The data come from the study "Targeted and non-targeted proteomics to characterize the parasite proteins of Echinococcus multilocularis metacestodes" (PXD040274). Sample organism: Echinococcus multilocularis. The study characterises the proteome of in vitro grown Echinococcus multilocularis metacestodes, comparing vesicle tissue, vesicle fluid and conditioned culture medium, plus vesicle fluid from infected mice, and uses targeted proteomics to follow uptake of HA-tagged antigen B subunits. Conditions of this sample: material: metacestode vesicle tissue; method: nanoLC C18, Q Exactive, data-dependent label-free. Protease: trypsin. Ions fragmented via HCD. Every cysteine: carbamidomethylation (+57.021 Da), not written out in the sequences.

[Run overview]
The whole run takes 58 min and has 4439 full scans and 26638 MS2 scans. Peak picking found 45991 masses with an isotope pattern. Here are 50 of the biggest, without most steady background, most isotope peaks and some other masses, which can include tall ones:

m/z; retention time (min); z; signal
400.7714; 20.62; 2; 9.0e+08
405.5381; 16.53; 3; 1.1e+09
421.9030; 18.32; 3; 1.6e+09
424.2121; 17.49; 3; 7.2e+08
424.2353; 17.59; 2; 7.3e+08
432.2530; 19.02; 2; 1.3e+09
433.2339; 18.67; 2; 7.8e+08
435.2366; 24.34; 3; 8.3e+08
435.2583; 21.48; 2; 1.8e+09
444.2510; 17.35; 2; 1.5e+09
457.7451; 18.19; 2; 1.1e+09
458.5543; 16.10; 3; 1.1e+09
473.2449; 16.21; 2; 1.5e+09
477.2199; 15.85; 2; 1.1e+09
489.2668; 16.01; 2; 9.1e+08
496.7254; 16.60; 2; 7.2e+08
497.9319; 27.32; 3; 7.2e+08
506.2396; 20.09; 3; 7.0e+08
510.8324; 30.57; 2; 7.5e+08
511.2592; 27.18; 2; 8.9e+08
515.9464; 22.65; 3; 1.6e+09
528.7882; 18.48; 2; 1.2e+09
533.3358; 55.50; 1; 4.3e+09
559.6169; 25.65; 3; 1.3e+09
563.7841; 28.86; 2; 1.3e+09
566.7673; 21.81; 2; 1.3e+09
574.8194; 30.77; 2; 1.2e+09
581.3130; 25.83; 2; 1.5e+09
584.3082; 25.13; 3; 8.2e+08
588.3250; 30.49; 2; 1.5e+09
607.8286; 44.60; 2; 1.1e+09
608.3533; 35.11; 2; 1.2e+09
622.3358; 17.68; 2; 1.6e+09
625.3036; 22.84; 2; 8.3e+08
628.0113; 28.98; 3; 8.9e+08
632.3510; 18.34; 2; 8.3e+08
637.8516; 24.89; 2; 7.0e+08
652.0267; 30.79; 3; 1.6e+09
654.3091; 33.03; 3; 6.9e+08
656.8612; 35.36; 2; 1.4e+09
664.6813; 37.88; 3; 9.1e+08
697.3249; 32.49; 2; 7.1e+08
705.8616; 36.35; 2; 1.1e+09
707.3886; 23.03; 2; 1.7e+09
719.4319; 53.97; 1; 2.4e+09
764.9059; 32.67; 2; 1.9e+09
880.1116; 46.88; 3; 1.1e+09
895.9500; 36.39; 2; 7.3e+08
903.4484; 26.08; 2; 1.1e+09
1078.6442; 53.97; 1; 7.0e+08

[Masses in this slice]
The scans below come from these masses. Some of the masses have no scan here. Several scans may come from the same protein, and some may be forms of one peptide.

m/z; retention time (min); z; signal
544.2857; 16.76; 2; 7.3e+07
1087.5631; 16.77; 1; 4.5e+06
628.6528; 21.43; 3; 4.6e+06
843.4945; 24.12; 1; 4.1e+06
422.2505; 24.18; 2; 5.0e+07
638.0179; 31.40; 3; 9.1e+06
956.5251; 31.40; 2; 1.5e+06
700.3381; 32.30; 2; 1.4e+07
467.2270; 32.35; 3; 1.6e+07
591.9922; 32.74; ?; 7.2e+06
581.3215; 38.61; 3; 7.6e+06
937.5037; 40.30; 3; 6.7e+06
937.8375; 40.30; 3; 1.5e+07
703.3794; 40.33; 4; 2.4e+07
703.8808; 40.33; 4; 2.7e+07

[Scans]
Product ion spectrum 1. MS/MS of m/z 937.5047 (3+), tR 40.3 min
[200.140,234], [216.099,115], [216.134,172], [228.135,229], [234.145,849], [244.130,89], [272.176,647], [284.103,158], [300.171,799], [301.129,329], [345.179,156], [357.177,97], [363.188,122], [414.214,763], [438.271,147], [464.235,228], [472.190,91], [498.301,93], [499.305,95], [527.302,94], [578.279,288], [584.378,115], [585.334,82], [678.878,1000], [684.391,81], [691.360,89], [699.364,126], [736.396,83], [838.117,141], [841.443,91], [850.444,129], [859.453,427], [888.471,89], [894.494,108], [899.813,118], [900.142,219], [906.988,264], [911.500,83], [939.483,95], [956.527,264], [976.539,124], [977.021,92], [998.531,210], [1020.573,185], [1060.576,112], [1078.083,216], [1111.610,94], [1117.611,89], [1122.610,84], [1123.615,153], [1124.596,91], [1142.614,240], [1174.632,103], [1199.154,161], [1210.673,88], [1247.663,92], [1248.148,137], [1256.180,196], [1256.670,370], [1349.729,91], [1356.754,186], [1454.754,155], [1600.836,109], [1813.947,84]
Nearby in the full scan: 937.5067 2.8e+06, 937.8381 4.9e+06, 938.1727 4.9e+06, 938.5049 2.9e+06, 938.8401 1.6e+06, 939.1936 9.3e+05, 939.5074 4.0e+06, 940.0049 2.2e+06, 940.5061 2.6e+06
Candidate: IWNLEDKVLVEDLRVEPAINTESK
Confidence: secure, 99%
Labelled peaks: 200.140 -> int NL-28, 216.099 -> int NT, 216.134 -> y2-18, 228.135 -> int NL, 234.145 -> y2, 244.130 -> int DK, 272.176 -> a2, 300.171 -> b2, 301.129 -> int WN, 345.179 -> y3-18, 357.177 -> int NLE, 363.188 -> y3, 414.214 -> b3, 464.235 -> y4, 498.301 -> int LRVE, 499.305 -> a4, 527.302 -> b4, 578.279 -> y5, 678.878 -> y12^2+, 691.360 -> y6, 736.396 -> y13^2+, 841.443 -> y8-18, 850.444 -> y15^2+, 859.453 -> y8, 899.813 -> y23^3+, 900.142 -> y23^3+ iso1, 906.988 -> y16^2+, 956.527 -> y17^2+, 976.539 -> b16^2+, 998.531 -> b8, 1020.573 -> y18^2+, 1060.576 -> b18^2+, 1078.083 -> y19^2+, 1111.610 -> b9, 1142.614 -> y20^2+, 1199.154 -> y21^2+, 1210.673 -> b10, 1247.663 -> y22-17^2+, 1256.180 -> y22^2+, 1356.754 -> y12, 1454.754 -> b12, 1600.836 -> y14

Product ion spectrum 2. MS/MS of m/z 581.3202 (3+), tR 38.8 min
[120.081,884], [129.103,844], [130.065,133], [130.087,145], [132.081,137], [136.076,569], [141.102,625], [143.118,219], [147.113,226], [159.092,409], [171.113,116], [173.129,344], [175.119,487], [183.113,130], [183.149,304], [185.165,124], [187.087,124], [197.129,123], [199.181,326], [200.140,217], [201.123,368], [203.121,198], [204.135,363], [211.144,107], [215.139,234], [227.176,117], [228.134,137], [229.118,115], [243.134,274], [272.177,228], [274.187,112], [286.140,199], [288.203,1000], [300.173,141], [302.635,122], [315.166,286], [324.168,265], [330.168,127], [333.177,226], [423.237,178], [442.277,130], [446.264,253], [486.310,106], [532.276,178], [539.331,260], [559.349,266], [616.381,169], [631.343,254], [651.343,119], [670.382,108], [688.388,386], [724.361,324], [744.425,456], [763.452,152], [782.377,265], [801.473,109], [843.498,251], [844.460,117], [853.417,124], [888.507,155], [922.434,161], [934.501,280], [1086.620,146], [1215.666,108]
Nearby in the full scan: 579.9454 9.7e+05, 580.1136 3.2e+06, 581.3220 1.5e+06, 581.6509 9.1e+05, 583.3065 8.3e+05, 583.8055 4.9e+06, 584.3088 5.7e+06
Against scan 1, this peptide measures about 1068.55 Da lighter. The peaks in common include scan 1's b2. Shifted by that mass: scan 1's y12 to 288.203 (y2 here), y14 to 532.276 (y4 here).
Candidate: IWNLEDKVLVEDLR
Confidence: secure, 99%
Labelled peaks: 159.092 -> immonium W, 175.119 -> y1, 272.177 -> a2, 288.203 -> y2, 300.173 -> b2, 532.276 -> y4, 631.343 -> y5, 744.425 -> y6, 843.498 -> y7, 1086.620 -> y9, 1215.666 -> y10

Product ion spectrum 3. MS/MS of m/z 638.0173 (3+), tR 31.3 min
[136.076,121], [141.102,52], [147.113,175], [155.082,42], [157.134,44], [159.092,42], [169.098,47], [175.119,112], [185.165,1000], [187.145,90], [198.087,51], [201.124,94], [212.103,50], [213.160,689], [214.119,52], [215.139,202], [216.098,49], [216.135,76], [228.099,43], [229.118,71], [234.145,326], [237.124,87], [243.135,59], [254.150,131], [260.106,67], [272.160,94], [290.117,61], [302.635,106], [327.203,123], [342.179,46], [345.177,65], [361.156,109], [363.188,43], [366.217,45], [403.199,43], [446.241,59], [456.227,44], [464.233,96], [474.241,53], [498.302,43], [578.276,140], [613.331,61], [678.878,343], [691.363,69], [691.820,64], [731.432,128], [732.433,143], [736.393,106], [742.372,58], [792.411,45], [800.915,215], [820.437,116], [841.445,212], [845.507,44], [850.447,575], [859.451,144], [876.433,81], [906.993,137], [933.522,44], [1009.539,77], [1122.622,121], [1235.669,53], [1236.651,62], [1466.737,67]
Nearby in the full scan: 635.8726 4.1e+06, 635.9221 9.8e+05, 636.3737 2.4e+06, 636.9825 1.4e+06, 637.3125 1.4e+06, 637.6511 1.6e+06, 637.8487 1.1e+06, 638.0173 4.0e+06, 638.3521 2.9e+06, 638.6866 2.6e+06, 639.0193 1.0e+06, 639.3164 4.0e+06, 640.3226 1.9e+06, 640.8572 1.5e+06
Relative to scan 1, this peptide measures about 898.46 Da lighter. Shared peaks include scan 1's y4, y5, y6, y8, y12^2+, y13^2+, y15^2+ and y16^2+.
Candidate: VLVEDLRVEPAINTESK
Confidence: secure, 99%
Labelled peaks: 141.102 -> int PA-28, 147.113 -> y1, 169.098 -> int PA, 185.165 -> a2, 198.087 -> int NT-18, 201.124 -> int VE-28, 213.160 -> b2, 216.098 -> int NT, 216.135 -> y2-18, 229.118 -> int VE, 234.145 -> y2, 345.177 -> y3-18, 363.188 -> y3, 464.233 -> y4, 498.302 -> int LRVE, 578.276 -> y5, 613.331 -> y11-18^2+, 678.878 -> y12^2+, 691.363 -> y6, 736.393 -> y13^2+, 800.915 -> y14^2+, 841.445 -> y8-18, 850.447 -> y15^2+, 859.451 -> y8, 906.993 -> y16^2+

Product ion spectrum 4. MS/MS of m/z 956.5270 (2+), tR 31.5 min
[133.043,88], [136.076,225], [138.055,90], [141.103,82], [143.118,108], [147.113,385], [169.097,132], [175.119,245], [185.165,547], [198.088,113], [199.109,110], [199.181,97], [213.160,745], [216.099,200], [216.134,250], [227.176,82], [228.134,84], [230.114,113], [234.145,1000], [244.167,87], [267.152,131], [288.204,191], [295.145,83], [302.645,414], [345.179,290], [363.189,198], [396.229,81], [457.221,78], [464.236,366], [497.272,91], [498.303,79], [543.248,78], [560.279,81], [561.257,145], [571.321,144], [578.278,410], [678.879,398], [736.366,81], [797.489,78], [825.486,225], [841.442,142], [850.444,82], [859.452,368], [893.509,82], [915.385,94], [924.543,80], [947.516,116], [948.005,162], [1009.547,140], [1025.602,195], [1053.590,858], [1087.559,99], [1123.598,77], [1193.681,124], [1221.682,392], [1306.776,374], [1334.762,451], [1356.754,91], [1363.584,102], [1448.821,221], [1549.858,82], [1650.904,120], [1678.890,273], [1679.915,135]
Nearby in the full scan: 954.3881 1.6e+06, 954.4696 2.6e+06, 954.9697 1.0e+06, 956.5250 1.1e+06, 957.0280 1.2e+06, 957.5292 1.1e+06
Same neutral mass as scan 3, in a different charge state and at about the same time. The peaks in common include scan 3's y1, y2, y3, y4, y5, y8, y12^2+ and y15^2+.
Candidate: VLVEDLRVEPAINTESK
Confidence: secure, 99%
Labelled peaks: 141.103 -> int PA-28, 147.113 -> y1, 169.097 -> int PA, 185.165 -> a2, 198.088 -> int NT-18, 213.160 -> b2, 216.099 -> int NT, 216.134 -> y2-18, 228.134 -> int IN, 234.145 -> y2, 345.179 -> y3-18, 363.189 -> y3, 464.236 -> y4, 497.272 -> int PAINT, 498.303 -> int LRVE, 561.257 -> y5-17, 578.278 -> y5, 678.879 -> y12^2+, 797.489 -> a7, 825.486 -> b7, 841.442 -> y8-18, 850.444 -> y15^2+, 859.452 -> y8, 924.543 -> b8, 947.516 -> prec-18^2+, 948.005 -> prec-17^2+, 1025.602 -> a9, 1053.590 -> b9, 1087.559 -> y10, 1193.681 -> a11, 1221.682 -> b11, 1306.776 -> a12, 1334.762 -> b12, 1356.754 -> y12, 1448.821 -> b13, 1549.858 -> b14, 1650.904 -> a15, 1678.890 -> b15

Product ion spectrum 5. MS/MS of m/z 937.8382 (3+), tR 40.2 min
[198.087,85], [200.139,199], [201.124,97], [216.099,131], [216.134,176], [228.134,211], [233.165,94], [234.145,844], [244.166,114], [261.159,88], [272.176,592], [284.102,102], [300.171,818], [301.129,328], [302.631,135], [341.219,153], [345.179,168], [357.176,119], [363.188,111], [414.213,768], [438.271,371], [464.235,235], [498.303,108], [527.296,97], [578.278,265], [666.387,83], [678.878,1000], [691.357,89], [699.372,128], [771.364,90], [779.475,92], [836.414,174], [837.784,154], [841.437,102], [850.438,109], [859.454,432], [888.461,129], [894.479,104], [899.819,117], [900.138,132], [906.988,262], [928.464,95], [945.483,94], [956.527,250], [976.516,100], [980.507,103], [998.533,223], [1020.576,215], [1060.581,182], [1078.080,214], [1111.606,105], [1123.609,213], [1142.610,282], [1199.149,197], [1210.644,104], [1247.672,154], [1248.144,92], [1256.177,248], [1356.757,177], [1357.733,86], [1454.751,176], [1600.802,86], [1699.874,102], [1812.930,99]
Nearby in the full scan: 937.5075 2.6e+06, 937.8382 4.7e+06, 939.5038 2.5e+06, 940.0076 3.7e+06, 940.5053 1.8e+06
Candidate: IWNLEDKVLVEDLRVEPAINTESK as its M+1 isotope
Confidence: secure, 99%
Labelled peaks: 198.087 -> int NT-18, 200.139 -> int NL-28, 216.099 -> int NT, 216.134 -> y2-18, 228.134 -> int NL, 234.145 -> y2, 272.176 -> a2, 300.171 -> b2, 301.129 -> int WN, 345.179 -> y3-18, 357.176 -> int NLE, 363.188 -> y3, 414.213 -> b3, 464.235 -> y4, 498.303 -> int LRVE, 527.296 -> b4, 578.278 -> y5, 678.878 -> y12^2+, 691.357 -> y6, 771.364 -> b6, 837.784 -> y22^3+, 841.437 -> y8-18, 850.438 -> y15^2+, 859.454 -> y8, 906.988 -> y16^2+, 956.527 -> y17^2+, 976.516 -> b16^2+, 980.507 -> b8-18, 998.533 -> b8, 1020.576 -> y18^2+, 1060.581 -> b18^2+, 1078.080 -> y19^2+, 1111.606 -> b9, 1142.610 -> y20^2+, 1199.149 -> y21^2+, 1247.672 -> y22-17^2+, 1256.177 -> y22^2+, 1356.757 -> y12, 1454.751 -> b12, 1600.802 -> y14, 1699.874 -> y15

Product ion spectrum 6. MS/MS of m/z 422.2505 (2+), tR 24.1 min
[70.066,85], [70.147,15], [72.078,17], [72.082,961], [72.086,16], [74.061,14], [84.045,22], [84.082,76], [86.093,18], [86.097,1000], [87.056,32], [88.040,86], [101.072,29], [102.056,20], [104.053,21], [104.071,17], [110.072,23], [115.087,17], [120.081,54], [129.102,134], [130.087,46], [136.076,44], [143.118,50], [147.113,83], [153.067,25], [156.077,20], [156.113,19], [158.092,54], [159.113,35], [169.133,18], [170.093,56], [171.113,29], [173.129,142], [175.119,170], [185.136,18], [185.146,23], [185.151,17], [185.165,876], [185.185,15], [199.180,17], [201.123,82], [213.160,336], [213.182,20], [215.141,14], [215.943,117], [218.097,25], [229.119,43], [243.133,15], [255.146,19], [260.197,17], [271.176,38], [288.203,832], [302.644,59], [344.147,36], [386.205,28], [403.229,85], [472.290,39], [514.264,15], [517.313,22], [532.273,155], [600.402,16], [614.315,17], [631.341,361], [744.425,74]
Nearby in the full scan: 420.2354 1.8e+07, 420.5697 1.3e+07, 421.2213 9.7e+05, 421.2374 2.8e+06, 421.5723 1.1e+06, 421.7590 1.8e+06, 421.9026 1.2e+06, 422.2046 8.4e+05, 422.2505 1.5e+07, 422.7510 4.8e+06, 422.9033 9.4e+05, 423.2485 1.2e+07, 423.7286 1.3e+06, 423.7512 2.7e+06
Relative to scan 2, the neutral mass is about 898.45 Da lighter. Recurring here: that scan's y1, y2, y4, y5 and y6.
Candidate: VLVEDLR
Confidence: secure, 99%
Labelled peaks: 72.082 -> immonium V, 84.045 -> immonium E-18, 86.097 -> immonium L/I, 88.040 -> immonium D, 102.056 -> immonium E, 158.092 -> y1-17, 175.119 -> y1, 185.165 -> a2, 201.123 -> int VE-28, 213.160 -> b2, 229.119 -> int VE, 271.176 -> y2-17, 288.203 -> y2, 344.147 -> int VED, 386.205 -> y3-17, 403.229 -> y3, 514.264 -> y4-18, 532.273 -> y4, 614.315 -> y5-17, 631.341 -> y5, 744.425 -> y6

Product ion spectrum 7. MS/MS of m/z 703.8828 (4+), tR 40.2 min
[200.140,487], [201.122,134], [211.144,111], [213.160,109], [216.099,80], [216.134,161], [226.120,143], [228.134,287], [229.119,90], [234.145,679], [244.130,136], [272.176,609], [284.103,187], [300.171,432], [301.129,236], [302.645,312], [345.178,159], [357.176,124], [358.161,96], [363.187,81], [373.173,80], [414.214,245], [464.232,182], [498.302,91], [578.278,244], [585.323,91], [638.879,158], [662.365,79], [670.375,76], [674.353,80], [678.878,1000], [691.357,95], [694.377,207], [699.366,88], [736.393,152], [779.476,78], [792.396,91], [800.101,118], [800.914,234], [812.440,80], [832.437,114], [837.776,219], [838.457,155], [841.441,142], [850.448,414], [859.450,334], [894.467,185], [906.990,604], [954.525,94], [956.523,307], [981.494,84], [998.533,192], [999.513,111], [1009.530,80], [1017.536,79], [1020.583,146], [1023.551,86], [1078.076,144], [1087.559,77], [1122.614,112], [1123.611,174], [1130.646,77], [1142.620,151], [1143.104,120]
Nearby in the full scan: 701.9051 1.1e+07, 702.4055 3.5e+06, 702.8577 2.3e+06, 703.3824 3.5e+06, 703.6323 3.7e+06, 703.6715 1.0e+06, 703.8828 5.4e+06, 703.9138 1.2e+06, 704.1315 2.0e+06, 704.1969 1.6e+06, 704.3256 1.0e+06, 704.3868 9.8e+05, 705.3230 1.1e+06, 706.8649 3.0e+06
Candidate: IWNLEDKVLVEDLRVEPAINTESK as its M+2 isotope
Confidence: secure, 99%
Labelled peaks: 200.140 -> int NL-28, 201.122 -> int VE-28, 213.160 -> int VL, 216.099 -> int NT, 216.134 -> y2-18, 228.134 -> int NL, 229.119 -> int VE, 234.145 -> y2, 244.130 -> int DK, 272.176 -> a2, 300.171 -> b2, 301.129 -> int WN, 345.178 -> y3-18, 357.176 -> int NLE, 358.161 -> int LED, 363.187 -> y3, 373.173 -> int EDK, 414.214 -> b3, 464.232 -> y4, 498.302 -> int LRVE, 578.278 -> y5, 670.375 -> b11^2+, 678.878 -> y12^2+, 691.357 -> y6, 736.393 -> y13^2+, 792.396 -> y14-17^2+, 800.914 -> y14^2+, 837.776 -> y22^3+, 841.441 -> y8-18, 850.448 -> y15^2+, 859.450 -> y8, 906.990 -> y16^2+, 956.523 -> y17^2+, 981.494 -> b8-17, 998.533 -> b8, 1020.583 -> y18^2+, 1078.076 -> y19^2+, 1087.559 -> y10, 1142.620 -> y20^2+

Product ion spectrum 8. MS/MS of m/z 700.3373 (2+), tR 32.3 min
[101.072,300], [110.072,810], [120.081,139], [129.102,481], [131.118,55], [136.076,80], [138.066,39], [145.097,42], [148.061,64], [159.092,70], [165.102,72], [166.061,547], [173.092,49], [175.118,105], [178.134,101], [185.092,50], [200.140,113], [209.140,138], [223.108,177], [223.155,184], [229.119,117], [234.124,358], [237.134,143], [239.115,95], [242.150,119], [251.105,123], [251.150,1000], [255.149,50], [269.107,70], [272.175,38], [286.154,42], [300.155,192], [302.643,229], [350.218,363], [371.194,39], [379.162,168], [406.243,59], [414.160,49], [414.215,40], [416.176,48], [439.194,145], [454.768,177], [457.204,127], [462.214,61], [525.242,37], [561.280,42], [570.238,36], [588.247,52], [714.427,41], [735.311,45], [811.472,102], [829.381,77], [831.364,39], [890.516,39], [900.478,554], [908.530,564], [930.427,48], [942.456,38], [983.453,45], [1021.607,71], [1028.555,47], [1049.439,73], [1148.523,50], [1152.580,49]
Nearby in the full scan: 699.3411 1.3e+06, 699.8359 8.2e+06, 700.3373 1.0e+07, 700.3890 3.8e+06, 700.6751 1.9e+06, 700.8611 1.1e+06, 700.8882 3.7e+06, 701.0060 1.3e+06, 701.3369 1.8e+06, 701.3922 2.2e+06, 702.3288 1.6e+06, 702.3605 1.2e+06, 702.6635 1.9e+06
Candidate: IHVWQFMHTAE as its M+1 isotope
Confidence: secure, 99%
Labelled peaks: 101.072 -> immonium Q, 110.072 -> immonium H, 120.081 -> immonium F, 148.061 -> y1, 159.092 -> immonium W, 223.155 -> a2, 251.150 -> b2, 350.218 -> b3, 414.215 -> int VWQ, 416.176 -> int FMH, 439.194 -> y4-18, 457.204 -> y4, 462.214 -> int WQF, 561.280 -> int VWQF, 570.238 -> y5-18, 588.247 -> y5, 735.311 -> y6, 942.456 -> b7, 1049.439 -> y8, 1148.523 -> y9

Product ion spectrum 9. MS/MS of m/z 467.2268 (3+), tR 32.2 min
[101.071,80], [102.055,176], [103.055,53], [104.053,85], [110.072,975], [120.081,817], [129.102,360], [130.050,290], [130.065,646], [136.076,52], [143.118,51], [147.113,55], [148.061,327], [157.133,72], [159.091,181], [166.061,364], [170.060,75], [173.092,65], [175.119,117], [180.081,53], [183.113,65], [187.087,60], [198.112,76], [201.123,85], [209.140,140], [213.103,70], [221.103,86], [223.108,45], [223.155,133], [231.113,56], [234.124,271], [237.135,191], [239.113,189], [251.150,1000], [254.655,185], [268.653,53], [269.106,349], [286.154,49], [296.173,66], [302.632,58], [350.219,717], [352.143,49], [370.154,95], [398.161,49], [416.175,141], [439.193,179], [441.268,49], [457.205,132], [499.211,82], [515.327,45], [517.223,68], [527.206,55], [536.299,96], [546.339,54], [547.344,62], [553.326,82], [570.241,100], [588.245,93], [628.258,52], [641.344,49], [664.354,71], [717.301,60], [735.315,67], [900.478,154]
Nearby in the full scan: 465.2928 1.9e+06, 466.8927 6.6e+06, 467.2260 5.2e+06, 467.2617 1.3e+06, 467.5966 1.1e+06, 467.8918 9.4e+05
Candidate: IHVWQFMHTAE as its M+1 isotope
Confidence: secure, 99%
Labelled peaks: 101.071 -> immonium Q, 102.055 -> immonium E, 104.053 -> immonium M, 110.072 -> immonium H, 120.081 -> immonium F, 130.050 -> y1-18, 148.061 -> y1, 159.091 -> immonium W, 173.092 -> int TA, 209.140 -> int HV-28, 221.103 -> int HT-18, 223.155 -> a2, 237.135 -> int HV, 239.113 -> int HT, 251.150 -> b2, 268.653 -> b4^2+, 269.106 -> int MH, 286.154 -> int VW, 350.219 -> b3, 352.143 -> int MHT-18, 370.154 -> int MHT, 416.175 -> int FMH, 439.193 -> y4-18, 457.205 -> y4, 517.223 -> int FMHT, 536.299 -> b4, 588.245 -> y5, 664.354 -> b5, 717.301 -> y6-18, 735.315 -> y6

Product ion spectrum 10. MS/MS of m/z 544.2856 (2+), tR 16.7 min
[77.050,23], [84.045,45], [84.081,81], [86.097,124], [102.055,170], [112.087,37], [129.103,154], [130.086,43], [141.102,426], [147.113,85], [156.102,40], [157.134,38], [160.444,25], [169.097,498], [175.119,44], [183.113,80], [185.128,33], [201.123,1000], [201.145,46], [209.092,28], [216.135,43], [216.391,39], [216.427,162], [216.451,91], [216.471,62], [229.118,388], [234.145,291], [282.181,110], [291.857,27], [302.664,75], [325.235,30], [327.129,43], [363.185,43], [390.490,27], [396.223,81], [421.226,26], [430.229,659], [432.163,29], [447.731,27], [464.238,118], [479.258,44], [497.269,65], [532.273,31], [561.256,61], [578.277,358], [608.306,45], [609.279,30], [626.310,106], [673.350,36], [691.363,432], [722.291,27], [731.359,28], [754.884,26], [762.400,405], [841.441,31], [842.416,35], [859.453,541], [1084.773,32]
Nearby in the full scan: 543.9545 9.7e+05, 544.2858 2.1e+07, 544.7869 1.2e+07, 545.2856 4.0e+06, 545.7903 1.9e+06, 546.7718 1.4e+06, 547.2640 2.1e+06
Against scan 3, the neutral mass is about 824.47 Da lighter. The peaks in common include scan 3's y1, y2, y3, y4, y5, y6 and y8.
Candidate: VEPAINTESK
Confidence: secure, 99%
Labelled peaks: 84.045 -> immonium E-18, 84.081 -> immonium K-17, 86.097 -> immonium L/I, 102.055 -> immonium E, 129.103 -> y1-18, 130.086 -> y1-17, 141.102 -> int PA-28, 147.113 -> y1, 157.134 -> int AI-28, 169.097 -> int PA, 185.128 -> int AI, 201.123 -> a2, 216.135 -> y2-18, 229.118 -> b2, 234.145 -> y2, 282.181 -> int PAI, 363.185 -> y3, 396.223 -> int PAIN, 421.226 -> y8-18^2+, 430.229 -> y8^2+, 464.238 -> y4, 497.269 -> int PAINT, 561.256 -> y5-17, 578.277 -> y5, 673.350 -> y6-18, 691.363 -> y6, 762.400 -> y7, 841.441 -> y8-18, 859.453 -> y8

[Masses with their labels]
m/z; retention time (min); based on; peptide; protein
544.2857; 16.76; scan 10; VEPAINTESK; Small ribosomal subunit protein RACK1 (A0A068YN68)
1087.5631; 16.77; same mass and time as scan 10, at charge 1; VEPAINTESK; Small ribosomal subunit protein RACK1 (A0A068YN68)
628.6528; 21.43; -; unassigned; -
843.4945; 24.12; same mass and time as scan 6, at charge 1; VLVEDLR; Small ribosomal subunit protein RACK1 (A0A068YN68)
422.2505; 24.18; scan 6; VLVEDLR; Small ribosomal subunit protein RACK1 (A0A068YN68)
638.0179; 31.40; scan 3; VLVEDLRVEPAINTESK; Small ribosomal subunit protein RACK1 (A0A068YN68)
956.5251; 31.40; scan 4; VLVEDLRVEPAINTESK; Small ribosomal subunit protein RACK1 (A0A068YN68)
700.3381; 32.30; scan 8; IHVWQFMHTAE as its M+1 isotope; Small ribosomal subunit protein RACK1 (A0A068YN68)
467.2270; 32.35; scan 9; IHVWQFMHTAE as its M+1 isotope; Small ribosomal subunit protein RACK1 (A0A068YN68)
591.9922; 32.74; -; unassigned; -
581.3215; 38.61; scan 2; IWNLEDKVLVEDLR; Small ribosomal subunit protein RACK1 (A0A068YN68)
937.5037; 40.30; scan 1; IWNLEDKVLVEDLRVEPAINTESK; Small ribosomal subunit protein RACK1 (A0A068YN68)
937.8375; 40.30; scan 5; IWNLEDKVLVEDLRVEPAINTESK as its M+1 isotope; Small ribosomal subunit protein RACK1 (A0A068YN68)
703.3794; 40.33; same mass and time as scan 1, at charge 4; IWNLEDKVLVEDLRVEPAINTESK; Small ribosomal subunit protein RACK1 (A0A068YN68)
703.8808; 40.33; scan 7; IWNLEDKVLVEDLRVEPAINTESK as its M+2 isotope; Small ribosomal subunit protein RACK1 (A0A068YN68)

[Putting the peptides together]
- Scans 1, 2, 3, 4, 5, 6, 7, 8, 9 and 10: 6 peptides of Small ribosomal subunit protein RACK1 (EmuJ_001132500, A0A068YN68). These scans cover residues 258-281 and 310-320 of its 320 residues.